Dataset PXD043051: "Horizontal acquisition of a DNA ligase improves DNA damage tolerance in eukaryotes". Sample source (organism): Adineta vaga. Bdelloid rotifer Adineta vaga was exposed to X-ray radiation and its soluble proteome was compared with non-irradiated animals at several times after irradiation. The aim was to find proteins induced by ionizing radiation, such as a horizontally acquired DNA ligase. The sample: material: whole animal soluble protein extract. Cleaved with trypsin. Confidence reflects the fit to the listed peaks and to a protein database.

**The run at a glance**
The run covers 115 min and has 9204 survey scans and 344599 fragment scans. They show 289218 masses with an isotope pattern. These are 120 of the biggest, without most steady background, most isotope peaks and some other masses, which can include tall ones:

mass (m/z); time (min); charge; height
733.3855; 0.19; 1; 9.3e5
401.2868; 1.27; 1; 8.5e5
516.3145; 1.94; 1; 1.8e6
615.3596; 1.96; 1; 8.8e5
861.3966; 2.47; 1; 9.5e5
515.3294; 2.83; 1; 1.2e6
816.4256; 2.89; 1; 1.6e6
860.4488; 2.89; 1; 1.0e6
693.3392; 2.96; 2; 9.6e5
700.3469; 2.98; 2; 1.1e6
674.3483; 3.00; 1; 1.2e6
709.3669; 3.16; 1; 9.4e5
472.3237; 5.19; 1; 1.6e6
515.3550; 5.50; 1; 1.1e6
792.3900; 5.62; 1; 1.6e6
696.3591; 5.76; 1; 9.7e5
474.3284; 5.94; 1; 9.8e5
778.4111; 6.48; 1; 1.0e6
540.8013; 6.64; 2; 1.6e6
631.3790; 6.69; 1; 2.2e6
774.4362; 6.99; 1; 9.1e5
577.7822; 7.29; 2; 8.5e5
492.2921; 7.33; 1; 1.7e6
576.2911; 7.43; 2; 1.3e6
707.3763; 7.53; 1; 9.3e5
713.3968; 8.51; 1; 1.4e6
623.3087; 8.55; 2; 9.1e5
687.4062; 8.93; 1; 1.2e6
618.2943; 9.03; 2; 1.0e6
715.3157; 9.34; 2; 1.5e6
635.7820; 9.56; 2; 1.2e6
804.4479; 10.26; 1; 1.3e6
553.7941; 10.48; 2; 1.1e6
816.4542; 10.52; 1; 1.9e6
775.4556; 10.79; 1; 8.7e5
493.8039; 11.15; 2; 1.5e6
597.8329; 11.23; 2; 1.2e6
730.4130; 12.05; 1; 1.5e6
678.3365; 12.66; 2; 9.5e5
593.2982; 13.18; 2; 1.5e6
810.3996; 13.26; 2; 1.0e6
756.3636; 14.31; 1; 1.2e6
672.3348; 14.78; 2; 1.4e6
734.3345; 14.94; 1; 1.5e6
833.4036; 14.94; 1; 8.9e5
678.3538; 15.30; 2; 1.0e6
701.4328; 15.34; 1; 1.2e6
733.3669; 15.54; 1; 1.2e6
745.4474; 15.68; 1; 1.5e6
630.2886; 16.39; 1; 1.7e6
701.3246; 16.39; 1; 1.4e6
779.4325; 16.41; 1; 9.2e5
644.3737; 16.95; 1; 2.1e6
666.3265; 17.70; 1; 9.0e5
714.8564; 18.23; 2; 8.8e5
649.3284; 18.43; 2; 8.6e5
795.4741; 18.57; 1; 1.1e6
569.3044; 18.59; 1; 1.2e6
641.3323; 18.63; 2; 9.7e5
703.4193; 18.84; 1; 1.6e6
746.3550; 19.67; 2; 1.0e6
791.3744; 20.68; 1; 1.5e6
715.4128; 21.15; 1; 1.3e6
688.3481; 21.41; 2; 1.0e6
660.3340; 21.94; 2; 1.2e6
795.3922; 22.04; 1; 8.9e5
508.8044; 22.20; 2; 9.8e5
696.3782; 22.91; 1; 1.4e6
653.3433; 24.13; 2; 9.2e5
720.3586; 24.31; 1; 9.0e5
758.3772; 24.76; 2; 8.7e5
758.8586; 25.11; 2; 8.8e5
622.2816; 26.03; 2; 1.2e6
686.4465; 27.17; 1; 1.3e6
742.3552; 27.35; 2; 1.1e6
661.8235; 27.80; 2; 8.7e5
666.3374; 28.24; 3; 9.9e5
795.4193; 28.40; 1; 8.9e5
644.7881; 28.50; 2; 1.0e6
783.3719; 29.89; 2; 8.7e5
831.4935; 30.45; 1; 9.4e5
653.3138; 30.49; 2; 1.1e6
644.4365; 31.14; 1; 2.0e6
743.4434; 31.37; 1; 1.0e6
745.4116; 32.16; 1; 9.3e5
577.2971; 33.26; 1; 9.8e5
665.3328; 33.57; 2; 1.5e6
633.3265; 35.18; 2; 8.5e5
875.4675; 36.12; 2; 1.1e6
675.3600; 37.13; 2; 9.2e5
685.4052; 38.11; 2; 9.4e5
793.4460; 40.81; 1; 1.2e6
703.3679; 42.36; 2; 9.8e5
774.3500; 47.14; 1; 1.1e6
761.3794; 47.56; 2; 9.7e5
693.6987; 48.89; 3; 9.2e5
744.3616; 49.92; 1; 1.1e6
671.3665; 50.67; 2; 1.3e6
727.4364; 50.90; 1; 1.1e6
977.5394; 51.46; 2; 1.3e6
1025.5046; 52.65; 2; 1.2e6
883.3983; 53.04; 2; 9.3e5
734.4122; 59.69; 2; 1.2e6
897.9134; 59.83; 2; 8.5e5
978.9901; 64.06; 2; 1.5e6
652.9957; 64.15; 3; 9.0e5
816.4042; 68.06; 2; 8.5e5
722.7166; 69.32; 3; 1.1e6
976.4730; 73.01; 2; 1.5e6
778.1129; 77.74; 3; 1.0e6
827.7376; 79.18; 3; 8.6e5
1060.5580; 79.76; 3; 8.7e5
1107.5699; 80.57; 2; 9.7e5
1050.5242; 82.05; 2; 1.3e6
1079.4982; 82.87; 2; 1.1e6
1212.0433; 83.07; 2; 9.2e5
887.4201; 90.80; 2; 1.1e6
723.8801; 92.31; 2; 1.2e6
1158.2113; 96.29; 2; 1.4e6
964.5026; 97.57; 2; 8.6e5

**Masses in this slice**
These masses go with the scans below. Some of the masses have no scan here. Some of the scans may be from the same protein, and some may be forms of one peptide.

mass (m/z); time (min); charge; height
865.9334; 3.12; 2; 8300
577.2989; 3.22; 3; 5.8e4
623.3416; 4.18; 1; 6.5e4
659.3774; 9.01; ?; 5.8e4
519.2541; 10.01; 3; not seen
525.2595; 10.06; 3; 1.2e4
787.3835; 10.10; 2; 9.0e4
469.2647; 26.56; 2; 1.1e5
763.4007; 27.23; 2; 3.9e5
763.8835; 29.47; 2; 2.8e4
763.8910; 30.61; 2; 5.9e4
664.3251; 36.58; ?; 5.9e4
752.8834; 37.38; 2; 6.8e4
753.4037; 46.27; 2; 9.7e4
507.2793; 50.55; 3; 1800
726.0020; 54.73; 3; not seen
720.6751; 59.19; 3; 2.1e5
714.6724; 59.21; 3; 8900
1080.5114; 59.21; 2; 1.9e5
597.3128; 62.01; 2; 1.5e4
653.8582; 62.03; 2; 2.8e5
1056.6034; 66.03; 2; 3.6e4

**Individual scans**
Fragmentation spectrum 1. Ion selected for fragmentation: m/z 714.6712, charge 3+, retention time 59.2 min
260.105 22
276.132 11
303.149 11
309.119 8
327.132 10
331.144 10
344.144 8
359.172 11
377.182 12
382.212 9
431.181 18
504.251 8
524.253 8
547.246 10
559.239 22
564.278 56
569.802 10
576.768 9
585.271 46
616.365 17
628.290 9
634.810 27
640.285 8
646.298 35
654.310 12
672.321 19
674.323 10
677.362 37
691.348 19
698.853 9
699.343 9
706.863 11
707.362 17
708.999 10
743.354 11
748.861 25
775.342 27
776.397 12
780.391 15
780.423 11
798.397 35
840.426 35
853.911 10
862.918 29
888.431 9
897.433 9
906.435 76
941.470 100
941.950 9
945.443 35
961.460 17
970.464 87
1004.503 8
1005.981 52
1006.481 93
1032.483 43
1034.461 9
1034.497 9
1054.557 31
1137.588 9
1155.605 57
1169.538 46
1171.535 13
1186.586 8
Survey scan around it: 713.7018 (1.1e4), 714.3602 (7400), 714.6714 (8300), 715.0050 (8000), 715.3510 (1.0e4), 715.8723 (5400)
Assigned peaks:
m/z 775.342: y6
m/z 888.431: y7
m/z 945.443: y8
m/z 1032.483: y9
m/z 1169.538: y10
m/z 585.271: y10^2
m/z 634.810: y11^2
m/z 691.348: y12^2
m/z 798.397: y14^2
m/z 862.918: y15^2
m/z 906.435: y16^2
m/z 941.950: y17^2
m/z 970.464: y18^2
m/z 1005.981: y19^2
m/z 260.105: b3
m/z 331.144: b4
m/z 748.861: b15^2
m/z 628.290: y5-H2O
m/z 576.768: y10-NH3^2
m/z 853.911: y15-H2O^2
m/z 897.433: y16-H2O^2
m/z 961.460: y18-H2O^2
m/z 303.149: a4
m/z 708.999: precursor-NH3^3
m/z 344.144: int. EVD
m/z 431.181: int. SEVD
m/z 1006.481: y19^2 iso1
ID: MAGASEVDIVHSGLEQT(-h2o)MER
Certainty: 0.55
Could also be: MAGASEVDIVHSGLEQTME(-h2o)R (prob. 0.30)
Source protein: glutamate dehydrogenase [NAD(P)(+)] (JYZ213_LOCUS16574, A0A814HJR5, Adineta steineri)

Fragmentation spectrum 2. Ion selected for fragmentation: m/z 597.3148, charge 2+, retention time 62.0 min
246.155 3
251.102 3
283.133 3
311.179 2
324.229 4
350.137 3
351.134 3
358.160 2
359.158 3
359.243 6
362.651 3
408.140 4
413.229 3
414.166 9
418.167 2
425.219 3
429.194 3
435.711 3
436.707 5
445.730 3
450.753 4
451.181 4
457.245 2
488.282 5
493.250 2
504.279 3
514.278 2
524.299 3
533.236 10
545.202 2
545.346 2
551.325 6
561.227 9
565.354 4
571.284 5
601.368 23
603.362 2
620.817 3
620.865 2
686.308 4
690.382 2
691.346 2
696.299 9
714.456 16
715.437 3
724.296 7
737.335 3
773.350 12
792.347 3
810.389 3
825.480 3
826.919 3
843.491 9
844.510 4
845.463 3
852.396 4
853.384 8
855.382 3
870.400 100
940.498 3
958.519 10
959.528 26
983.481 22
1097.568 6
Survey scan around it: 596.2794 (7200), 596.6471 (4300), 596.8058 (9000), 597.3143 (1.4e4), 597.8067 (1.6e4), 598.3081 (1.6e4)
Assigned peaks:
m/z 457.245: y3
m/z 571.284: y4
m/z 686.308: y5
m/z 773.350: y6
m/z 870.400: y7
m/z 435.711: y7^2
m/z 983.481: y8
m/z 324.229: b3
m/z 852.396: y7-H2O
m/z 853.384: y7-NH3
m/z 561.227: int. PSDNF
m/z 724.296: int. PSDNFY
ID: PIIPSDNFYK
Certainty: 0.98
Source protein: glutamate dehydrogenase [NAD(P)(+)] (JYZ213_LOCUS16574, A0A814HJR5, Adineta steineri)

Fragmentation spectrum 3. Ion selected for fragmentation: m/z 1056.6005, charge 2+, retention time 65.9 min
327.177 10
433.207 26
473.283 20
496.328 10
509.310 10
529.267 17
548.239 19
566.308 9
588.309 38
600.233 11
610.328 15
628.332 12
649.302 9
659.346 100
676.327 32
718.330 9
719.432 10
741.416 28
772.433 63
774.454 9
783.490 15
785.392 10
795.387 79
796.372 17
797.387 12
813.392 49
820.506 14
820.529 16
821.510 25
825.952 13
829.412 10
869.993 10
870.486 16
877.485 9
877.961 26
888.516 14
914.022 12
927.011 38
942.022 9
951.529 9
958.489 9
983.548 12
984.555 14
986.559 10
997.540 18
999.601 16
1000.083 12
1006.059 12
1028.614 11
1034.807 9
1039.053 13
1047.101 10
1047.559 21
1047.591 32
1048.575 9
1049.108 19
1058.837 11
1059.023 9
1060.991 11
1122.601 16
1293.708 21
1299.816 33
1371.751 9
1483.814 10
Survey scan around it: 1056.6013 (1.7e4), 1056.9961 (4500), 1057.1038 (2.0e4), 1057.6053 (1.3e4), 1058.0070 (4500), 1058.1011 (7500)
Assigned peaks:
m/z 496.328: y4
m/z 820.506: y7
m/z 433.207: b4
m/z 548.239: b5
m/z 676.327: b6
m/z 813.392: b7
m/z 999.601: y9-NH3
m/z 795.387: b7-H2O
m/z 796.372: b7-NH3
m/z 785.392: a7
m/z 1047.101: precursor-NH3^2
m/z 821.510: y7 iso1
ID: DFGLDKHPAIPVPNIHVIK isolated at M+2
Certainty: 0.70
Source protein: Plectin/eS10 N-terminal domain-containing protein (BJG266_LOCUS2313, A0A819FL71, Adineta steineri), if the peptide is right

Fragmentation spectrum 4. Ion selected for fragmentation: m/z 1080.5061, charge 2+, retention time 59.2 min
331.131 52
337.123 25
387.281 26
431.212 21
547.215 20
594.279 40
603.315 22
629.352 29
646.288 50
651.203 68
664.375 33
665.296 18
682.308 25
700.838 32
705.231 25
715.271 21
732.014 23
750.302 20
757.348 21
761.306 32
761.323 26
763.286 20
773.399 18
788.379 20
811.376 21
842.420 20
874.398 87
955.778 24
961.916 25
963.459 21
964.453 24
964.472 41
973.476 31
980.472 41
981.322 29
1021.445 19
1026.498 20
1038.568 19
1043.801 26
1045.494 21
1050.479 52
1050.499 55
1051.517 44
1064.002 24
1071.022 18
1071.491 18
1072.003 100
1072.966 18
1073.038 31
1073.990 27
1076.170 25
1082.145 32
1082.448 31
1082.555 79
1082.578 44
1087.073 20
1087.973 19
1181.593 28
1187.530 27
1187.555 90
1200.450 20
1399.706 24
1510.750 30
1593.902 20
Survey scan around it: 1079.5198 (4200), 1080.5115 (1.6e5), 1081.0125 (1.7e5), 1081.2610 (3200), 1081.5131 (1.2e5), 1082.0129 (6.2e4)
Assigned peaks:
m/z 963.459: y8
m/z 1050.479: y9
m/z 1187.555: y10
m/z 594.279: y10^2
m/z 1399.706: y12
m/z 547.215: b6
m/z 646.288: b7
m/z 761.306: b8
m/z 874.398: b9
m/z 973.476: b10
m/z 1071.491: precursor-H2O^2
m/z 1072.003: precursor-NH3^2
ID: MAGASEVDIVHSGLEQTMER
Certainty: 0.90
Source protein: glutamate dehydrogenase [NAD(P)(+)] (JYZ213_LOCUS16574, A0A814HJR5, Adineta steineri)

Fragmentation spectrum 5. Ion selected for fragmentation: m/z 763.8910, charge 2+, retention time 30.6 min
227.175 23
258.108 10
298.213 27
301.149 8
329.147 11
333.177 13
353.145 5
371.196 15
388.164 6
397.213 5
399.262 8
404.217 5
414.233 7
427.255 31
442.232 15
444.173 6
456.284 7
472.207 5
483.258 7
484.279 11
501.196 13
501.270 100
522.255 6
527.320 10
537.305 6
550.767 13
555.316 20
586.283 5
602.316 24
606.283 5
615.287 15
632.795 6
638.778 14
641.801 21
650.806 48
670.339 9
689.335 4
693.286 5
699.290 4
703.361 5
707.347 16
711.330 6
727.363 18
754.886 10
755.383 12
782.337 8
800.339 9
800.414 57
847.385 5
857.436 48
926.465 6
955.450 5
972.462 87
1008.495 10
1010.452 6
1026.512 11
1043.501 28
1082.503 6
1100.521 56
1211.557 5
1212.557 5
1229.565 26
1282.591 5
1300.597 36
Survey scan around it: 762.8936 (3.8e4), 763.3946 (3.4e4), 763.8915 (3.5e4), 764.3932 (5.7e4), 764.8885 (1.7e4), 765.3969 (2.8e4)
Assigned peaks:
m/z 333.177: y3
m/z 404.217: y4
m/z 501.270: y5
m/z 602.316: y6
m/z 703.361: y7
m/z 800.414: y8
m/z 857.436: y9
m/z 972.462: y10
m/z 1043.501: y11
m/z 522.255: y11^2
m/z 1100.521: y12
m/z 550.767: y12^2
m/z 1229.565: y13
m/z 615.287: y13^2
m/z 1300.597: y14
m/z 650.806: y14^2
m/z 707.347: y15^2
m/z 227.175: b2
m/z 298.213: b3
m/z 427.255: b4
m/z 484.279: b5
m/z 555.316: b6
m/z 670.339: b7
m/z 727.363: b8
m/z 1026.512: b11
m/z 483.258: y5-H2O
m/z 1082.503: y12-H2O
m/z 1211.557: y13-H2O
m/z 606.283: y13-H2O^2
m/z 1282.591: y14-H2O
m/z 641.801: y14-H2O^2
m/z 537.305: b6-H2O
m/z 1008.495: b11-H2O
m/z 399.262: a4
m/z 456.284: a5
m/z 527.320: a6
m/z 754.886: precursor-H2O^2
m/z 755.383: precursor-NH3^2
m/z 258.108: int. AEG
m/z 329.147: int. AEGA
m/z 1212.557: y13-H2O iso1
ID: IIAEGAN(deam)GPTTPAADK
Certainty: 0.99
Source protein: glutamate dehydrogenase [NAD(P)(+)] (JYZ213_LOCUS16574, A0A814HJR5, Adineta steineri)

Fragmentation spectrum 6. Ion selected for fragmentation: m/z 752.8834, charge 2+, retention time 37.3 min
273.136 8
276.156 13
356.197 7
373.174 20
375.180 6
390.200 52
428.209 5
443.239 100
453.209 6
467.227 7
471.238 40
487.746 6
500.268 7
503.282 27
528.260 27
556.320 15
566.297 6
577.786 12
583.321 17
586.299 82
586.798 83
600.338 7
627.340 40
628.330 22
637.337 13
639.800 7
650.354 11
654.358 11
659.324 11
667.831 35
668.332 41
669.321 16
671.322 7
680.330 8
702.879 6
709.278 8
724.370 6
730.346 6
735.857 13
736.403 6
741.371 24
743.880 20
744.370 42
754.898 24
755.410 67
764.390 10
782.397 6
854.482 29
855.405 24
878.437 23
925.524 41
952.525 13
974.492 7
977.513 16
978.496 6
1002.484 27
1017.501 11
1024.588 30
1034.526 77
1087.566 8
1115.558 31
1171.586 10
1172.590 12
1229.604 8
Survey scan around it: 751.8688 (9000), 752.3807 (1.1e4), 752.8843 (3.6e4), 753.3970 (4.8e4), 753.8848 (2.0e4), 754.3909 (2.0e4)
Assigned peaks:
m/z 276.156: y2
m/z 390.200: y3
m/z 503.282: y4
m/z 650.354: y5
m/z 764.390: y6
m/z 878.437: y7
m/z 977.513: y8
m/z 1034.526: y9
m/z 1171.586: y10
m/z 586.299: y10^2
m/z 667.831: y11^2
m/z 724.370: y12^2
m/z 471.238: b4
m/z 528.260: b5
m/z 741.371: b7
m/z 855.405: b8
m/z 428.209: b8^2
m/z 1002.484: b9
m/z 1115.558: b10
m/z 1229.604: b11
m/z 373.174: y3-NH3
m/z 1017.501: y9-NH3
m/z 577.786: y10-NH3^2
m/z 659.324: y11-NH3^2
m/z 671.322: b12-NH3^2
m/z 443.239: a4
m/z 974.492: a9
m/z 1087.566: a10
m/z 743.880: precursor-H2O^2
m/z 744.370: precursor-NH3^2
m/z 586.798: y10^2 iso1
m/z 668.332: y11^2 iso1
m/z 1172.590: y10 iso1
ID: GLYHGVNNFINEK
Certainty: 0.99
Source protein: glutamate dehydrogenase [NAD(P)(+)] (JYZ213_LOCUS16574, A0A814HJR5, Adineta steineri)

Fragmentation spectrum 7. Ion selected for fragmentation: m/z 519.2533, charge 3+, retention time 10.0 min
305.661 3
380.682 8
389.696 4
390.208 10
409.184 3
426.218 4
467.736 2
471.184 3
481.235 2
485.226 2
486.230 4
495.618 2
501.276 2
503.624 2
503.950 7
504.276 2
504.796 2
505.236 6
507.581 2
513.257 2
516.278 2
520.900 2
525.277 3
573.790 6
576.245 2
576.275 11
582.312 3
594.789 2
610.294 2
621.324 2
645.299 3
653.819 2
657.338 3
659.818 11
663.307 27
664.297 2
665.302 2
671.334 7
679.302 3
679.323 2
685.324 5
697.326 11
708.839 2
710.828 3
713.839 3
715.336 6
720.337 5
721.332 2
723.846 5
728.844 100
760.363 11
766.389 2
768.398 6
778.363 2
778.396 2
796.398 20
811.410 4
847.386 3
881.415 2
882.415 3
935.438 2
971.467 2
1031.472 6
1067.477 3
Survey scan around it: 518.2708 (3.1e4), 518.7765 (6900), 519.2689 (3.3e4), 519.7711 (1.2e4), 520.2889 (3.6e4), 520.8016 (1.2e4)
Assigned peaks:
m/z 390.208: y3
m/z 505.236: y4
m/z 576.275: y5
m/z 663.307: y6
m/z 760.363: y7
m/z 380.682: y7^2
m/z 847.386: y8
m/z 1031.472: y10
m/z 671.334: y13^2
m/z 728.844: y14^2
m/z 486.230: y14^3
m/z 525.277: b5
m/z 796.398: b8
m/z 645.299: y6-H2O
m/z 720.337: y14-NH3^2
m/z 778.396: b8-H2O
m/z 389.696: b8-H2O^2
m/z 768.398: a8
m/z 513.257: precursor-H2O^3
ID: VDT(-h2o)ARPSSPSADQSR
Certainty: 0.80
Source protein: Plectin/eS10 N-terminal domain-containing protein (BJG266_LOCUS2313, A0A819FL71, Adineta steineri), if the peptide is right

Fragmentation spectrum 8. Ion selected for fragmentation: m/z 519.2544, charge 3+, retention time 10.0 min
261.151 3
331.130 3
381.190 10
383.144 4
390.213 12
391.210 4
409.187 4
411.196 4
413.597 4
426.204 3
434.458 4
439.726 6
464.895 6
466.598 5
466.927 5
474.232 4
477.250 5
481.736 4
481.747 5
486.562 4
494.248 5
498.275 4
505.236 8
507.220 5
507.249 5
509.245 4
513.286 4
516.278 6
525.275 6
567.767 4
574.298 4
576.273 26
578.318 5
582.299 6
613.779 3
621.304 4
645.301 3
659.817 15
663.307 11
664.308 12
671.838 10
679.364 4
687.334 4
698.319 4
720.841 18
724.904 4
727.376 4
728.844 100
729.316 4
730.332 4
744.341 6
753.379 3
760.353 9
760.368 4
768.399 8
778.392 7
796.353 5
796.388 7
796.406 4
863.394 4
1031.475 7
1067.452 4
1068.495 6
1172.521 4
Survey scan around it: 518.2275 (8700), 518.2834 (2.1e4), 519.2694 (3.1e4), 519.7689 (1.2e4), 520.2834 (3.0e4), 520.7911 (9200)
Assigned peaks:
m/z 390.213: y3
m/z 505.236: y4
m/z 576.273: y5
m/z 663.307: y6
m/z 760.353: y7
m/z 1031.475: y10
m/z 728.844: y14^2
m/z 525.275: b5
m/z 796.388: b8
m/z 645.301: y6-H2O
m/z 621.304: y12-NH3^2
m/z 778.392: b8-H2O
m/z 481.736: b10-H2O^2
m/z 768.399: a8
ID: VDT(-h2o)ARPSSPSADQSR
Certainty: 0.50
Could also be: VD(-h2o)TARPSSPSADQSR (prob. 0.30); VDTARPSS(-h2o)PSADQSR (prob. 0.05)
Source protein: Plectin/eS10 N-terminal domain-containing protein (BJG266_LOCUS2313, A0A819FL71, Adineta steineri)

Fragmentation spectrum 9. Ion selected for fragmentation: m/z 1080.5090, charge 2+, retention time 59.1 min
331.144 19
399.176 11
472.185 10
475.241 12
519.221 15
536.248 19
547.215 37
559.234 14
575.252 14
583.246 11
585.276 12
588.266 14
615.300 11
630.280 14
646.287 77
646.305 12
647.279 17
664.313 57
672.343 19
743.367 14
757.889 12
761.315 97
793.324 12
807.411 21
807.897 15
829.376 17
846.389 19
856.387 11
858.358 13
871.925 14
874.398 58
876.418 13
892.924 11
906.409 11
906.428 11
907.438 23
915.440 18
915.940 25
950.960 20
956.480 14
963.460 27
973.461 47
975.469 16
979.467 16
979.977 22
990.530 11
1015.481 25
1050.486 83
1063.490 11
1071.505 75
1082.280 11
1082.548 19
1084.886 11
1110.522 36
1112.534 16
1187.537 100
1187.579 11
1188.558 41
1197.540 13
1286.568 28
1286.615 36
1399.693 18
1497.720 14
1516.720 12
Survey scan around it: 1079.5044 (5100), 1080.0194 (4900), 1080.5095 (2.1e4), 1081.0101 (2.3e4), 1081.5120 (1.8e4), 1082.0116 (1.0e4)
The same precursor as scan 4 and at about the same time. Recurring here: that scan's b7, b8, b9, b10, y8, y9, y10 and y12.
Assigned peaks:
m/z 536.248: y4
m/z 664.313: y5
m/z 906.428: y7
m/z 963.460: y8
m/z 1050.486: y9
m/z 1187.537: y10
m/z 1286.615: y11
m/z 1399.693: y12
m/z 807.411: y14^2
m/z 871.925: y15^2
m/z 915.440: y16^2
m/z 950.960: y17^2
m/z 979.467: y18^2
m/z 331.144: b4
m/z 547.215: b6
m/z 646.287: b7
m/z 761.315: b8
m/z 874.398: b9
m/z 973.461: b10
m/z 1110.522: b11
m/z 1197.540: b12
m/z 519.221: y4-NH3
m/z 646.305: y5-H2O
m/z 647.279: y5-NH3
m/z 585.276: y10-H2O^2
m/z 1497.720: y13-NH3
m/z 856.387: b9-H2O
m/z 1071.505: precursor-H2O^2
m/z 915.940: y16^2 iso1
m/z 979.977: y18^2 iso1
ID: MAGASEVDIVHSGLEQTMER
Certainty: 0.99
Source protein: glutamate dehydrogenase [NAD(P)(+)] (JYZ213_LOCUS16574, A0A814HJR5, Adineta steineri)

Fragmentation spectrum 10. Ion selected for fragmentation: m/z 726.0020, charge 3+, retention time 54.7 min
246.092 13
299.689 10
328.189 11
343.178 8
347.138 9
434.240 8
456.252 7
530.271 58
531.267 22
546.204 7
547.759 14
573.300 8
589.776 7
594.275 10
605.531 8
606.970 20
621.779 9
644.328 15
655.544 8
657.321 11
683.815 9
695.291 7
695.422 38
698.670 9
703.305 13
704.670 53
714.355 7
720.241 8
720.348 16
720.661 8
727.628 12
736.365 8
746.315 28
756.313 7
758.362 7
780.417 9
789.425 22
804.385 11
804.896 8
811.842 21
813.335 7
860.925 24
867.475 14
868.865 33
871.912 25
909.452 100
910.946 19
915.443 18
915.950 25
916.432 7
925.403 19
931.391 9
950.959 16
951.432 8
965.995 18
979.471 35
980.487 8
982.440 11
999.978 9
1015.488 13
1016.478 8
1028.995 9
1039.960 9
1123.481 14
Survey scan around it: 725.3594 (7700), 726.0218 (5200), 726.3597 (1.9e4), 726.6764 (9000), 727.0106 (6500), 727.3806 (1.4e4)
Compared with scan 9, this peptide measures about 15.98 Da heavier. Recurring here: that scan's y15^2, y16^2, y17^2 and y18^2.
Assigned peaks:
m/z 594.275: y10^2
m/z 871.912: y15^2
m/z 915.443: y16^2
m/z 950.959: y17^2
m/z 979.471: y18^2
m/z 347.138: b4
m/z 704.670: precursor-CH4SO^3
m/z 915.950: y16^2 iso1
ID: M(ox)AGASEVDIVHSGLEQTMER
Certainty: 0.90
Source protein: glutamate dehydrogenase [NAD(P)(+)] (JYZ213_LOCUS16574, A0A814HJR5, Adineta steineri)

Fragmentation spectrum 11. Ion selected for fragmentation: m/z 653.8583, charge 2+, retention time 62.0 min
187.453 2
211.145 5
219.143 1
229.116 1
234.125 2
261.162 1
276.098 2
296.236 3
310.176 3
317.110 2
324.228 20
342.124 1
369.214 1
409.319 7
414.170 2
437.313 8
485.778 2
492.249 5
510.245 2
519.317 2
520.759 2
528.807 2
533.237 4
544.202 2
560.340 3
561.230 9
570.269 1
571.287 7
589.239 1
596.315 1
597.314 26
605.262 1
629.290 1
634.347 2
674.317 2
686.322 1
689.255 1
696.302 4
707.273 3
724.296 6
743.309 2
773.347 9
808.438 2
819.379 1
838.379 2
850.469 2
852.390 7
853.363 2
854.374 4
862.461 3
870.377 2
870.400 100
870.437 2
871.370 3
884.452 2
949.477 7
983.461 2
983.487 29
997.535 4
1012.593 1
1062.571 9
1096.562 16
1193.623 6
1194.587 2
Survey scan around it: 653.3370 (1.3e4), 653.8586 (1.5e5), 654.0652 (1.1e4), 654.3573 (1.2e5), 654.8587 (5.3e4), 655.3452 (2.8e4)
Relative to scan 2, the neutral mass is about 113.09 Da heavier. The peaks in common include that scan's y4, y5, y6, y7 and y8. Shifted by that mass, divided by the ion's charge: that scan's b3 to 437.313 (b4 here), y7^2 to 492.249 (y8^2 here).
Assigned peaks:
m/z 310.176: y2
m/z 571.287: y4
m/z 686.322: y5
m/z 773.347: y6
m/z 870.400: y7
m/z 983.487: y8
m/z 492.249: y8^2
m/z 1096.562: y9
m/z 1193.623: y10
m/z 597.314: y10^2
m/z 211.145: b2
m/z 324.228: b3
m/z 437.313: b4
m/z 850.469: b8
m/z 997.535: b9
m/z 852.390: y7-H2O
m/z 296.236: a3
m/z 409.319: a4
m/z 317.110: int. SDN
m/z 561.230: int. PSDNF
m/z 724.296: int. PSDNFY
ID: IPIIPSDNFYK
Certainty: 0.99
Source protein: glutamate dehydrogenase [NAD(P)(+)] (JYZ213_LOCUS16574, A0A814HJR5, Adineta steineri)

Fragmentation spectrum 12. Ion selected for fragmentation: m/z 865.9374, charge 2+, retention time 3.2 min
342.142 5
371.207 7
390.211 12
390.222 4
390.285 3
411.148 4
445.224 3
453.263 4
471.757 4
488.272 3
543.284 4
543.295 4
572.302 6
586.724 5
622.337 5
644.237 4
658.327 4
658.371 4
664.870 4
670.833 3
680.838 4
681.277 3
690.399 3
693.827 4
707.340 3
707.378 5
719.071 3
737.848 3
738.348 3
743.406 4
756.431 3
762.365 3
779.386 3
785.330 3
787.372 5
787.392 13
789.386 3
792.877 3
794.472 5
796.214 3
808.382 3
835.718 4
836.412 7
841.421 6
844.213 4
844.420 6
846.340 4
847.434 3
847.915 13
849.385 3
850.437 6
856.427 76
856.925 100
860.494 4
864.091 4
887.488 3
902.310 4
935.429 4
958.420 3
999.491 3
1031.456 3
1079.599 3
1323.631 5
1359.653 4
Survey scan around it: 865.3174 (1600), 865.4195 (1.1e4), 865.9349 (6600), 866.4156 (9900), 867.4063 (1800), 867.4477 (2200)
Assigned peaks:
m/z 390.211: y3
m/z 1031.456: y10
m/z 1359.653: y13
m/z 737.848: y14^2
m/z 787.372: y15^2
m/z 371.207: b3
m/z 543.284: b5
m/z 670.833: b13^2
m/z 1323.631: b13-NH3
m/z 856.427: precursor-H2O^2
m/z 856.925: precursor-NH3^2
m/z 738.348: y14^2 iso1
ID: RVDTARPSSPSADQSR isolated at M+1
Certainty: 0.50
Source protein: Plectin/eS10 N-terminal domain-containing protein (BJG266_LOCUS2313, A0A819FL71, Adineta steineri), if the peptide is right

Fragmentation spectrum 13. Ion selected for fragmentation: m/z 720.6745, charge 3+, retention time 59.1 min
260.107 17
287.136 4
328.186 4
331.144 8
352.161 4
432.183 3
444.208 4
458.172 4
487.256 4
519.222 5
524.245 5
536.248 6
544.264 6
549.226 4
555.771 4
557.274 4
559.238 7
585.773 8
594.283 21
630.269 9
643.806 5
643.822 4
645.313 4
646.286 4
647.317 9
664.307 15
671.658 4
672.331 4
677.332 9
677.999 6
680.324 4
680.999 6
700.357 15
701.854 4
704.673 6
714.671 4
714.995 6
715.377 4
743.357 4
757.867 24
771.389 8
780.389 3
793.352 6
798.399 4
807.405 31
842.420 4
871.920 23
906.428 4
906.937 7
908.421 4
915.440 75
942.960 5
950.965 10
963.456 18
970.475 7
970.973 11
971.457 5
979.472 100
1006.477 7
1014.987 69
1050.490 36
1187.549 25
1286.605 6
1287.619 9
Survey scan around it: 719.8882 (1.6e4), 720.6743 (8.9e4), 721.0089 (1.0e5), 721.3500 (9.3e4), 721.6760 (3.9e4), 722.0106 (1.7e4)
Same neutral mass as scan 9, in a different charge state and at about the same time. Recurring here: scan 9's y9, y10, y11, y14^2, y15^2, y16^2, y17^2 and y18^2.
Assigned peaks:
m/z 536.248: y4
m/z 664.307: y5
m/z 793.352: y6
m/z 906.428: y7
m/z 963.456: y8
m/z 1050.490: y9
m/z 1187.549: y10
m/z 594.283: y10^2
m/z 1286.605: y11
m/z 643.806: y11^2
m/z 700.357: y12^2
m/z 757.867: y13^2
m/z 807.405: y14^2
m/z 871.920: y15^2
m/z 915.440: y16^2
m/z 950.965: y17^2
m/z 979.472: y18^2
m/z 1014.987: y19^2
m/z 260.107: b3
m/z 331.144: b4
m/z 646.286: b7
m/z 555.771: b11^2
m/z 287.136: y2-NH3
m/z 519.222: y4-NH3
m/z 585.773: y10-NH3^2
m/z 798.399: y14-H2O^2
m/z 906.937: y16-NH3^2
m/z 970.475: y18-H2O^2
m/z 970.973: y18-NH3^2
m/z 1006.477: y19-NH3^2
m/z 714.671: precursor-H2O^3
m/z 714.995: precursor-NH3^3
m/z 328.186: int. VDI
m/z 1287.619: y11 iso1
ID: MAGASEVDIVHSGLEQTMER
Certainty: 0.99
Source protein: glutamate dehydrogenase [NAD(P)(+)] (JYZ213_LOCUS16574, A0A814HJR5, Adineta steineri)

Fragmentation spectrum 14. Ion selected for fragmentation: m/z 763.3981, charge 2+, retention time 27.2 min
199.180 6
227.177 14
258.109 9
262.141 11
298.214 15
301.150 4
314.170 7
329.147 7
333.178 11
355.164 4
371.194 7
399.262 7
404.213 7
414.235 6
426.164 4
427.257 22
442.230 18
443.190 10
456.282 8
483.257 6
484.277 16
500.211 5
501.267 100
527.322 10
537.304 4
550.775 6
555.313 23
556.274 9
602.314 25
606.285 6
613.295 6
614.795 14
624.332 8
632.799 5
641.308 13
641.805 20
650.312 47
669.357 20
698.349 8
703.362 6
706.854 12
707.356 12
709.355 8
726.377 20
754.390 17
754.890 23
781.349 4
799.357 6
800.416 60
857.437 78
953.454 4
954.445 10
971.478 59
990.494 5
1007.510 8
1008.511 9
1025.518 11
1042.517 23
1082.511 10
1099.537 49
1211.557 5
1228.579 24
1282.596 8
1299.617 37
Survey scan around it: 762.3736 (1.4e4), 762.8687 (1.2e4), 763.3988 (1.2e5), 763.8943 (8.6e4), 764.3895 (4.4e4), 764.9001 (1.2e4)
Compared with scan 5, this peptide measures about 0.99 Da lighter. Shared peaks include that scan's b6, y3, y4, y5, y6, y7, y8 and y9. Shifted by that mass: that scan's b7 to 669.357, b8 to 726.377, b11 to 1025.518, y10 to 971.478, y11 to 1042.517.
Assigned peaks:
m/z 262.141: y2
m/z 333.178: y3
m/z 404.213: y4
m/z 501.267: y5
m/z 602.314: y6
m/z 703.362: y7
m/z 800.416: y8
m/z 857.437: y9
m/z 971.478: y10
m/z 1042.517: y11
m/z 1099.537: y12
m/z 1228.579: y13
m/z 614.795: y13^2
m/z 1299.617: y14
m/z 650.312: y14^2
m/z 706.854: y15^2
m/z 227.177: b2
m/z 298.214: b3
m/z 427.257: b4
m/z 484.277: b5
m/z 555.313: b6
m/z 669.357: b7
m/z 726.377: b8
m/z 1025.518: b11
m/z 483.257: y5-H2O
m/z 954.445: y10-NH3
m/z 1082.511: y12-NH3
m/z 1211.557: y13-NH3
m/z 606.285: y13-NH3^2
m/z 1282.596: y14-NH3
m/z 641.308: y14-H2O^2
m/z 641.805: y14-NH3^2
m/z 537.304: b6-H2O
m/z 709.355: b8-NH3
m/z 1007.510: b11-H2O
m/z 199.180: a2
m/z 399.262: a4
m/z 456.282: a5
m/z 527.322: a6
m/z 754.390: precursor-H2O^2
m/z 754.890: precursor-NH3^2
m/z 258.109: int. AEG
m/z 314.170: int. IAE
m/z 329.147: int. AEGA
m/z 355.164: int. PAAD
m/z 371.194: int. IAEG
m/z 707.356: y15^2 iso1
m/z 1008.511: b11-H2O iso1
ID: IIAEGANGPTTPAADK
Certainty: 0.99
Source protein: glutamate dehydrogenase [NAD(P)(+)] (JYZ213_LOCUS16574, A0A814HJR5, Adineta steineri)

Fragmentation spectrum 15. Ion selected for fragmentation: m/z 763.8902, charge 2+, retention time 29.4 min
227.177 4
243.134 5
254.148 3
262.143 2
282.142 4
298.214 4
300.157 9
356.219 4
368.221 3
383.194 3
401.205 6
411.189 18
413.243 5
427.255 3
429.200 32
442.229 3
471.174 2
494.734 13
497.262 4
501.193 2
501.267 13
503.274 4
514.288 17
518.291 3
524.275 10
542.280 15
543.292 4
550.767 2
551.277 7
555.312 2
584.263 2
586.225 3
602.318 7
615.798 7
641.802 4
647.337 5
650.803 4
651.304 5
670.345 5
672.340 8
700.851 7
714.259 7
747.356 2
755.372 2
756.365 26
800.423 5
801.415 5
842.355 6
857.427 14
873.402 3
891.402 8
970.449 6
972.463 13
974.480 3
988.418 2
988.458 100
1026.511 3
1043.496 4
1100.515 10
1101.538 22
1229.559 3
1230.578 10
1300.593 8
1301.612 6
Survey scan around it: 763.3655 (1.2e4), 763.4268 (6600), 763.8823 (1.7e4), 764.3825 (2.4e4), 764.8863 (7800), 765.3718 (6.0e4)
The same precursor as scan 5. The peaks in common include scan 5's y9, y10, y11, y12, y12^2, y13, y14 and y14^2.
Assigned peaks:
m/z 262.143: y2
m/z 501.267: y5
m/z 602.318: y6
m/z 800.423: y8
m/z 857.427: y9
m/z 972.463: y10
m/z 1043.496: y11
m/z 1100.515: y12
m/z 550.767: y12^2
m/z 1229.559: y13
m/z 1300.593: y14
m/z 650.803: y14^2
m/z 227.177: b2
m/z 298.214: b3
m/z 427.255: b4
m/z 555.312: b6
m/z 670.345: b7
m/z 1026.511: b11
m/z 641.802: y14-H2O^2
m/z 755.372: precursor-NH3^2
m/z 282.142: int. PTT-H2O
m/z 300.157: int. PTT
m/z 651.304: y14^2 iso1
ID: IIAEGAN(deam)GPTTPAADK
Certainty: 0.99
Source protein: glutamate dehydrogenase [NAD(P)(+)] (JYZ213_LOCUS16574, A0A814HJR5, Adineta steineri)

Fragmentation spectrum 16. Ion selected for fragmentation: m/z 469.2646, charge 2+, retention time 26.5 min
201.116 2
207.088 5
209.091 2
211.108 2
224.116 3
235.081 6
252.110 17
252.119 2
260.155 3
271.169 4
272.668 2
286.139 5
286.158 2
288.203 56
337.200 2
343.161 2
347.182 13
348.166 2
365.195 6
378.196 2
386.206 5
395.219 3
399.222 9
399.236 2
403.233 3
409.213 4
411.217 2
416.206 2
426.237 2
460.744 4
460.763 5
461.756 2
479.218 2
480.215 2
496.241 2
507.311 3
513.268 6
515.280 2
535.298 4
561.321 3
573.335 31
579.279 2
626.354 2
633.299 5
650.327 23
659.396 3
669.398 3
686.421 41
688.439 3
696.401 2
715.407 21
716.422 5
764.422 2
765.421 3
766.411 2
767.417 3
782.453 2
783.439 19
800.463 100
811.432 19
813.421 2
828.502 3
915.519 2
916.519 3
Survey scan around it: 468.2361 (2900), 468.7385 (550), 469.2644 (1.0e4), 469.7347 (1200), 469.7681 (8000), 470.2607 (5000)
Assigned peaks:
m/z 288.203: y2
m/z 403.233: y3
m/z 573.335: y5
m/z 686.421: y6
m/z 800.463: y7
m/z 252.110: b2
m/z 365.195: b3
m/z 535.298: b5
m/z 650.327: b6
m/z 386.206: y3-NH3
m/z 669.398: y6-NH3
m/z 782.453: y7-H2O
m/z 783.439: y7-NH3
m/z 235.081: b2-NH3
m/z 347.182: b3-H2O
m/z 348.166: b3-NH3
m/z 633.299: b6-NH3
m/z 224.116: a2
m/z 337.200: a3
m/z 286.139: int. GLD
m/z 399.222: int. LGLD
ID: HNLGLDIR
Certainty: 0.99
Source protein: glutamate dehydrogenase [NAD(P)(+)] (JYZ213_LOCUS16574, A0A814HJR5, Adineta steineri)

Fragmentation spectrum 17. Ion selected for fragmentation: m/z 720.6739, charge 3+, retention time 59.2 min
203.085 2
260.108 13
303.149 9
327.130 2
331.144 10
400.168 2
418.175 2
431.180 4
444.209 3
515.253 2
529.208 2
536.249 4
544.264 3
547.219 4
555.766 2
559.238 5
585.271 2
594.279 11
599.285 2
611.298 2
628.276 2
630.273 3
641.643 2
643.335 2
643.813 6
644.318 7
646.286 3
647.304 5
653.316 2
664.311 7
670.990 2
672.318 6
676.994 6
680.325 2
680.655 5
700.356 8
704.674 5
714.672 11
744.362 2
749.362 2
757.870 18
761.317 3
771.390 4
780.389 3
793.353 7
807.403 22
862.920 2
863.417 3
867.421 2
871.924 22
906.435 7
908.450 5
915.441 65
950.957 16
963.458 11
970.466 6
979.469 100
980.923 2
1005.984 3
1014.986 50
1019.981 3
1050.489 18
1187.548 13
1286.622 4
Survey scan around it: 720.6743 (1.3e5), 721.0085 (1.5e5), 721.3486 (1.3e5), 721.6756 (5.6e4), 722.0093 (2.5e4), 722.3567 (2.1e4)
Same precursor as scan 13 and at about the same time. The peaks in common include scan 13's y12^2, y13^2, y14^2, y15^2, y16^2, y17^2, y18^2 and y19^2.
Assigned peaks:
m/z 536.249: y4
m/z 664.311: y5
m/z 793.353: y6
m/z 906.435: y7
m/z 963.458: y8
m/z 1050.489: y9
m/z 1187.548: y10
m/z 594.279: y10^2
m/z 1286.622: y11
m/z 643.813: y11^2
m/z 700.356: y12^2
m/z 757.870: y13^2
m/z 807.403: y14^2
m/z 871.924: y15^2
m/z 915.441: y16^2
m/z 950.957: y17^2
m/z 979.469: y18^2
m/z 653.316: y18^3
m/z 1014.986: y19^2
m/z 676.994: y19^3
m/z 203.085: b2
m/z 260.108: b3
m/z 331.144: b4
m/z 418.175: b5
m/z 547.219: b6
m/z 646.286: b7
m/z 761.317: b8
m/z 555.766: b11^2
m/z 599.285: b12^2
m/z 863.417: b17^2
m/z 585.271: y10-H2O^2
m/z 749.362: y13-NH3^2
m/z 862.920: y15-H2O^2
m/z 970.466: y18-H2O^2
m/z 1005.984: y19-H2O^2
m/z 400.168: b5-H2O
m/z 529.208: b6-H2O
m/z 628.276: b7-H2O
m/z 303.149: a4
m/z 714.672: precursor-H2O^3
m/z 431.180: int. SEVD
m/z 644.318: y11^2 iso1
ID: MAGASEVDIVHSGLEQTMER
Certainty: 0.99
Source protein: glutamate dehydrogenase [NAD(P)(+)] (JYZ213_LOCUS16574, A0A814HJR5, Adineta steineri)

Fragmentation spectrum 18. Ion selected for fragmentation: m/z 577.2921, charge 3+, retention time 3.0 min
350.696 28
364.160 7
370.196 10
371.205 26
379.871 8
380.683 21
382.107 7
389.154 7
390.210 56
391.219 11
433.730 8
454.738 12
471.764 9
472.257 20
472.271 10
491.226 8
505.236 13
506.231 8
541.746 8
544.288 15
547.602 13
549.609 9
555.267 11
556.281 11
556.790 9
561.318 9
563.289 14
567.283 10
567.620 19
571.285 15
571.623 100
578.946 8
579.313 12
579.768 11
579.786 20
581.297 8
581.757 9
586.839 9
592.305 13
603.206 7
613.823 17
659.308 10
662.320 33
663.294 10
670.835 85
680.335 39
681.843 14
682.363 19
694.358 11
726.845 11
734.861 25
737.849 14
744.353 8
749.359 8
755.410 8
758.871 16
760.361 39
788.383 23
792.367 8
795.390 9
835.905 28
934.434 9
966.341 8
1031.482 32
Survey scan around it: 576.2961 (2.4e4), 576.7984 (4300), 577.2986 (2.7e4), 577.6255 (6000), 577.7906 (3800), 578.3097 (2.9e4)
Assigned peaks:
m/z 390.210: y3
m/z 505.236: y4
m/z 760.361: y7
m/z 380.683: y7^2
m/z 934.434: y9
m/z 1031.482: y10
m/z 680.335: y13^2
m/z 737.849: y14^2
m/z 371.205: b3
m/z 472.257: b4
m/z 670.835: b13^2
m/z 734.861: b14^2
m/z 682.363: b6-NH3
m/z 433.730: b8-NH3^2
m/z 662.320: b13-NH3^2
m/z 571.285: precursor-H2O^3
m/z 571.623: precursor-NH3^3
ID: RVDTARPSSPSADQSR
Certainty: 0.99
Source protein: Plectin/eS10 N-terminal domain-containing protein (BJG266_LOCUS2313, A0A819FL71, Adineta steineri)

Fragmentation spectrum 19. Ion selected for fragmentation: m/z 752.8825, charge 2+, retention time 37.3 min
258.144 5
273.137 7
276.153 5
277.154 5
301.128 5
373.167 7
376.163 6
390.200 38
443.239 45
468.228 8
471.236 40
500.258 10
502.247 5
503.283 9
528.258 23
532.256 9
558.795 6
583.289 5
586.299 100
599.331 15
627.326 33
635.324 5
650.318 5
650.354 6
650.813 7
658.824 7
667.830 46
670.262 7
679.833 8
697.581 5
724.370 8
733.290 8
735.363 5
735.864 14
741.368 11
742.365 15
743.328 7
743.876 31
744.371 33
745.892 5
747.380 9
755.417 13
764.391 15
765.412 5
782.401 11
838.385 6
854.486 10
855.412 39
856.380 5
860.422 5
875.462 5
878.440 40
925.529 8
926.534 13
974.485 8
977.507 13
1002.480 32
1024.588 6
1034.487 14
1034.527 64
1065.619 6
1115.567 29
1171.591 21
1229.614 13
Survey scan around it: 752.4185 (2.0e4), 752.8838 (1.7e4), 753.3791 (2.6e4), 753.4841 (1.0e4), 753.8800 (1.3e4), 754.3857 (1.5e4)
The same precursor as scan 6 and at about the same time. Recurring here: that scan's y6, y7, y8, y9, y10, y10^2, y11^2 and y12^2.
Assigned peaks:
m/z 276.153: y2
m/z 390.200: y3
m/z 503.283: y4
m/z 650.354: y5
m/z 764.391: y6
m/z 878.440: y7
m/z 977.507: y8
m/z 1034.527: y9
m/z 1171.591: y10
m/z 586.299: y10^2
m/z 667.830: y11^2
m/z 724.370: y12^2
m/z 471.236: b4
m/z 528.258: b5
m/z 627.326: b6
m/z 741.368: b7
m/z 855.412: b8
m/z 1002.480: b9
m/z 1115.567: b10
m/z 1229.614: b11
m/z 679.833: b12^2
m/z 258.144: y2-H2O
m/z 860.422: y7-H2O
m/z 658.824: y11-H2O^2
m/z 838.385: b8-NH3
m/z 443.239: a4
m/z 599.331: a6
m/z 974.485: a9
m/z 743.876: precursor-H2O^2
m/z 744.371: precursor-NH3^2
m/z 273.137: int. YH-CO
m/z 277.154: int. LY
m/z 301.128: int. YH
m/z 376.163: int. NNF
ID: GLYHGVNNFINEK
Certainty: 0.99
Source protein: glutamate dehydrogenase [NAD(P)(+)] (JYZ213_LOCUS16574, A0A814HJR5, Adineta steineri)

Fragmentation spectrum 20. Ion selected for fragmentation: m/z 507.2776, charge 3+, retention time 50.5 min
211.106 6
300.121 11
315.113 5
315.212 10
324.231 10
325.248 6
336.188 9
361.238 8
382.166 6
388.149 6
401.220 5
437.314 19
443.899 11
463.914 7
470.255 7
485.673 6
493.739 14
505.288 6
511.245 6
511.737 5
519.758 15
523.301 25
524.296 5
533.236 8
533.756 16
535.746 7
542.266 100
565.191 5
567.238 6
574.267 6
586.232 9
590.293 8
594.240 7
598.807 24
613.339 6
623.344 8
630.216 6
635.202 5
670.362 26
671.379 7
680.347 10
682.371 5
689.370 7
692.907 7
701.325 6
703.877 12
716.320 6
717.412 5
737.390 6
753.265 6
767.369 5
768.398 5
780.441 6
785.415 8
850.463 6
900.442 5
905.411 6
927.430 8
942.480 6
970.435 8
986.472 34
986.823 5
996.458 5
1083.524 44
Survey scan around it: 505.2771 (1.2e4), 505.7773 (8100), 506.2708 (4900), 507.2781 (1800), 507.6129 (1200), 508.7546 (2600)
Against scan 11, this peptide measures about 213.11 Da heavier. Shared peaks include that scan's b3, b4 and b8. Shifted by that mass, divided by the ion's charge: that scan's y6 to 986.472 (y7 here), y7 to 1083.524 (y8 here), y8^2 to 598.807 (y9^2 here), y10^2 to 703.877 (y11^2 here).
Assigned peaks:
m/z 523.301: y3
m/z 986.472: y7
m/z 493.739: y7^2
m/z 1083.524: y8
m/z 542.266: y8^2
m/z 598.807: y9^2
m/z 703.877: y11^2
m/z 324.231: b3
m/z 437.314: b4
m/z 850.463: b8
m/z 505.288: y3-H2O
m/z 533.756: y8-NH3^2
m/z 590.293: y9-NH3^2
m/z 300.121: int. PSD
m/z 623.344: int. PIIPSD
ID: IPIIPSDNFYK(cam)R
Certainty: 0.70
Source protein: glutamate dehydrogenase [NAD(P)(+)] (JYZ213_LOCUS16574, A0A814HJR5, Adineta steineri), if the peptide is right

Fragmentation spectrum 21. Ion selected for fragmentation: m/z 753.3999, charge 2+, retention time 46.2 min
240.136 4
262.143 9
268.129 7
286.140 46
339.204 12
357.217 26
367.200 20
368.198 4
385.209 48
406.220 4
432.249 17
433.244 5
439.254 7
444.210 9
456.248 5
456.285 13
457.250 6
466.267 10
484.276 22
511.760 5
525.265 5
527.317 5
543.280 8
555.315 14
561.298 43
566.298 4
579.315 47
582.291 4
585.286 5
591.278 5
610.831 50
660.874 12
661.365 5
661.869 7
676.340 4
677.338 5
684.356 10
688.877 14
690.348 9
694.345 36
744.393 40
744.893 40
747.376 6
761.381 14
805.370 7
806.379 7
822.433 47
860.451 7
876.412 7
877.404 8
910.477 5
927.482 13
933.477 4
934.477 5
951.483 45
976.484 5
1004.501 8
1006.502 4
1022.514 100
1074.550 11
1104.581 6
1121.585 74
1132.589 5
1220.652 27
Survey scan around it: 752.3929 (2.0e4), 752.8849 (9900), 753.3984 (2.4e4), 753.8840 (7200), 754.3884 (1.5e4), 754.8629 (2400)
Assigned peaks:
m/z 262.143: y2
m/z 432.249: y4
m/z 579.315: y5
m/z 694.345: y6
m/z 822.433: y7
m/z 951.483: y8
m/z 1022.514: y9
m/z 511.760: y9^2
m/z 1121.585: y10
m/z 561.298: y10^2
m/z 1220.652: y11
m/z 610.831: y11^2
m/z 688.877: y13^2
m/z 286.140: b3
m/z 385.209: b4
m/z 484.276: b5
m/z 555.315: b6
m/z 684.356: b7
m/z 927.482: b9
m/z 1074.550: b10
m/z 566.298: b11^2
m/z 357.217: y3-H2O
m/z 676.340: y6-H2O
m/z 933.477: y8-H2O
m/z 1004.501: y9-H2O
m/z 268.129: b3-H2O
m/z 367.200: b4-H2O
m/z 466.267: b5-H2O
m/z 456.285: a5
m/z 527.317: a6
m/z 744.393: precursor-H2O^2
m/z 744.893: precursor-NH3^2
m/z 444.210: int. AEKD
m/z 934.477: y8-H2O iso1
ID: EGVVVAEKDFGLDK
Certainty: 0.99
Source protein: Plectin/eS10 N-terminal domain-containing protein (BJG266_LOCUS2313, A0A819FL71, Adineta steineri)

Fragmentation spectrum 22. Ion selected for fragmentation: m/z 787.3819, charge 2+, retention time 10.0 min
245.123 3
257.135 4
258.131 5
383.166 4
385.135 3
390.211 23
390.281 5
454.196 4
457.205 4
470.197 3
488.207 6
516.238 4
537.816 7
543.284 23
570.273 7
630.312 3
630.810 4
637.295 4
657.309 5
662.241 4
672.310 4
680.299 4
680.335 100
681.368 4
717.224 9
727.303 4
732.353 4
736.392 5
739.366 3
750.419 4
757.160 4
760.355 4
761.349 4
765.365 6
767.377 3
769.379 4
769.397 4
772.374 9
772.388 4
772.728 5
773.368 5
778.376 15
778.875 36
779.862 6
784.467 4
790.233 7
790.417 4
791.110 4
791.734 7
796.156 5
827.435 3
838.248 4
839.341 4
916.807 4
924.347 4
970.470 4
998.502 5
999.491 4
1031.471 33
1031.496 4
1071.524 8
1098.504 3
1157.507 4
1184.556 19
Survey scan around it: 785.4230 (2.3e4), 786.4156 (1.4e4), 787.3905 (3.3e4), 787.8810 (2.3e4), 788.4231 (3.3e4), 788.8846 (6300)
Compared with scan 18, the neutral mass is about 156.11 Da lighter. Recurring here: scan 18's y3, y7, y10 and y13^2.
Assigned peaks:
m/z 390.211: y3
m/z 760.355: y7
m/z 1031.471: y10
m/z 516.238: y10^2
m/z 680.335: y13^2
m/z 543.284: b5
m/z 998.502: b10
m/z 1184.556: b12
m/z 245.123: y2-NH3
m/z 488.207: y4-NH3
m/z 778.376: precursor-H2O^2
m/z 778.875: precursor-NH3^2
ID: VDTARPSSPSADQSR
Certainty: 0.90
Source protein: Plectin/eS10 N-terminal domain-containing protein (BJG266_LOCUS2313, A0A819FL71, Adineta steineri)

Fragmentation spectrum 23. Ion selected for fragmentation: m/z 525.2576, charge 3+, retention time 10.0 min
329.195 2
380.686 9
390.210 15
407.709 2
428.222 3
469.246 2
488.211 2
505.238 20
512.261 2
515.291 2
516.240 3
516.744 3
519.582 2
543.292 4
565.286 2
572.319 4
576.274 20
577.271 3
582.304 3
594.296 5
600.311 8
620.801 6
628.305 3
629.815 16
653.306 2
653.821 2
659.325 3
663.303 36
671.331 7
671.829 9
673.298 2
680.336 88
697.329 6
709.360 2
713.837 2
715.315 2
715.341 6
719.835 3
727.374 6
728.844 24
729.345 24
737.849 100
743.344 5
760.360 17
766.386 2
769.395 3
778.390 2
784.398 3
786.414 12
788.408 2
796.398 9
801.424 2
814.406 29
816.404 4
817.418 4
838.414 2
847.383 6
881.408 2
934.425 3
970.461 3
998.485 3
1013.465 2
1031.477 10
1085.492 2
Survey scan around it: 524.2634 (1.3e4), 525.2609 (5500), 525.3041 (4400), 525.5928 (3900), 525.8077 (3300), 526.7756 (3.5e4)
The same neutral mass as scan 22, in a different charge state and at about the same time. The peaks in common include that scan's b5, b10, y3, y7, y10, y10^2 and y13^2.
Assigned peaks:
m/z 390.210: y3
m/z 505.238: y4
m/z 576.274: y5
m/z 663.303: y6
m/z 760.360: y7
m/z 380.686: y7^2
m/z 847.383: y8
m/z 934.425: y9
m/z 1031.477: y10
m/z 516.240: y10^2
m/z 594.296: y11^2
m/z 629.815: y12^2
m/z 680.336: y13^2
m/z 737.849: y14^2
m/z 543.292: b5
m/z 727.374: b7
m/z 814.406: b8
m/z 407.709: b8^2
m/z 998.485: b10
m/z 488.211: y4-NH3
m/z 1013.465: y10-H2O
m/z 620.801: y12-H2O^2
m/z 671.331: y13-H2O^2
m/z 671.829: y13-NH3^2
m/z 728.844: y14-H2O^2
m/z 709.360: b7-H2O
m/z 796.398: b8-H2O
m/z 515.291: a5
m/z 786.414: a8
m/z 519.582: precursor-NH3^3
m/z 329.195: int. TAR
m/z 516.744: y10^2 iso1
m/z 729.345: y14-H2O^2 iso1
ID: VDTARPSSPSADQSR
Certainty: 0.99
Source protein: Plectin/eS10 N-terminal domain-containing protein (BJG266_LOCUS2313, A0A819FL71, Adineta steineri)

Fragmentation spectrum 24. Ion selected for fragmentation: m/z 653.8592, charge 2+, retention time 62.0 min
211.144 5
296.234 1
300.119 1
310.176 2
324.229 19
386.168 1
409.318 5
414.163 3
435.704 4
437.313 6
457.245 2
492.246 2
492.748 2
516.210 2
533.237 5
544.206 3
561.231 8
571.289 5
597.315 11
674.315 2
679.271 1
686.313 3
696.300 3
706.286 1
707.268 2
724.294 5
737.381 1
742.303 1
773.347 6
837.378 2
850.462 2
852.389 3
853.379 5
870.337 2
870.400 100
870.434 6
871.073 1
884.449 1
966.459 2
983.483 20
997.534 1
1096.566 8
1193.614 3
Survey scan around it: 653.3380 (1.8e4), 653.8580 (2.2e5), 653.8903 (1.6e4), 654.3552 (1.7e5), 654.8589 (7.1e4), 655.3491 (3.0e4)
The same precursor as scan 11 and at about the same time. The peaks in common include that scan's y5, y6, y7, y8, y8^2, y9, y10 and y10^2.
Assigned peaks:
m/z 310.176: y2
m/z 457.245: y3
m/z 571.289: y4
m/z 686.313: y5
m/z 773.347: y6
m/z 870.400: y7
m/z 435.704: y7^2
m/z 983.483: y8
m/z 492.246: y8^2
m/z 1096.566: y9
m/z 1193.614: y10
m/z 597.315: y10^2
m/z 211.144: b2
m/z 324.229: b3
m/z 437.313: b4
m/z 850.462: b8
m/z 997.534: b9
m/z 852.389: y7-H2O
m/z 853.379: y7-NH3
m/z 966.459: y8-NH3
m/z 296.234: a3
m/z 409.318: a4
m/z 300.119: int. PSD
m/z 414.163: int. PSDN
m/z 561.231: int. PSDNF
m/z 724.294: int. PSDNFY
m/z 492.748: y8^2 iso1
ID: IPIIPSDNFYK
Certainty: 0.99
Source protein: glutamate dehydrogenase [NAD(P)(+)] (JYZ213_LOCUS16574, A0A814HJR5, Adineta steineri)

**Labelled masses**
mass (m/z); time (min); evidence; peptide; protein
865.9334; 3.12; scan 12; RVDTARPSSPSADQSR isolated at M+1 (uncertain); Plectin/eS10 N-terminal domain-containing protein (A0A819FL71), if the peptide is right
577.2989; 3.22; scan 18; RVDTARPSSPSADQSR; Plectin/eS10 N-terminal domain-containing protein (A0A819FL71)
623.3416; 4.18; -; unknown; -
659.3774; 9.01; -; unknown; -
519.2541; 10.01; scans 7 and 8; VDT(-h2o)ARPSSPSADQSR (uncertain); Plectin/eS10 N-terminal domain-containing protein (A0A819FL71), if the peptide is right
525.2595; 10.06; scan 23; VDTARPSSPSADQSR; Plectin/eS10 N-terminal domain-containing protein (A0A819FL71)
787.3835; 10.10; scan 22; VDTARPSSPSADQSR; Plectin/eS10 N-terminal domain-containing protein (A0A819FL71)
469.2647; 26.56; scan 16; HNLGLDIR; glutamate dehydrogenase [NAD(P)(+)] (A0A814HJR5)
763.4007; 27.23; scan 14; IIAEGANGPTTPAADK; glutamate dehydrogenase [NAD(P)(+)] (A0A814HJR5)
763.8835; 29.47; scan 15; IIAEGAN(deam)GPTTPAADK; glutamate dehydrogenase [NAD(P)(+)] (A0A814HJR5)
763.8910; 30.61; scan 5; IIAEGAN(deam)GPTTPAADK; glutamate dehydrogenase [NAD(P)(+)] (A0A814HJR5)
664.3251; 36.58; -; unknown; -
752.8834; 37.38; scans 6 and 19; GLYHGVNNFINEK; glutamate dehydrogenase [NAD(P)(+)] (A0A814HJR5)
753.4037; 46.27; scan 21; EGVVVAEKDFGLDK; Plectin/eS10 N-terminal domain-containing protein (A0A819FL71)
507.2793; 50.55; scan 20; IPIIPSDNFYK(cam)R (uncertain); glutamate dehydrogenase [NAD(P)(+)] (A0A814HJR5), if the peptide is right
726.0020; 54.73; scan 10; M(ox)AGASEVDIVHSGLEQTMER; glutamate dehydrogenase [NAD(P)(+)] (A0A814HJR5)
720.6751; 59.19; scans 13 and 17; MAGASEVDIVHSGLEQTMER; glutamate dehydrogenase [NAD(P)(+)] (A0A814HJR5)
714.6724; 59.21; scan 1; MAGASEVDIVHSGLEQT(-h2o)MER (site uncertain); glutamate dehydrogenase [NAD(P)(+)] (A0A814HJR5)
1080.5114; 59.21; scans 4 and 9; MAGASEVDIVHSGLEQTMER; glutamate dehydrogenase [NAD(P)(+)] (A0A814HJR5)
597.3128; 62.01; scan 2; PIIPSDNFYK; glutamate dehydrogenase [NAD(P)(+)] (A0A814HJR5)
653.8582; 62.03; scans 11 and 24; IPIIPSDNFYK; glutamate dehydrogenase [NAD(P)(+)] (A0A814HJR5)
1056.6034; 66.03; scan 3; DFGLDKHPAIPVPNIHVIK isolated at M+2 (uncertain); Plectin/eS10 N-terminal domain-containing protein (A0A819FL71), if the peptide is right

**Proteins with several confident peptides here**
- Scans 1, 2, 4, 5, 6, 9, 10, 11, 13, 14, 15, 16, 17, 19 and 24: 6 peptides of glutamate dehydrogenase [NAD(P)(+)] (JYZ213_LOCUS16574, A0A814HJR5, Adineta steineri). These scans cover residues 268-280, 397-412, 532-542, 544-563 and 575-582 of its 606 residues. Scan 20 may belong here too.
- Scans 8, 18, 21, 22 and 23: 3 peptides of Plectin/eS10 N-terminal domain-containing protein (BJG266_LOCUS2313, A0A819FL71, Adineta steineri). These scans cover residues 18-31 and 105-120 of its 163 residues. Scans 3, 7 and 12 may belong here too.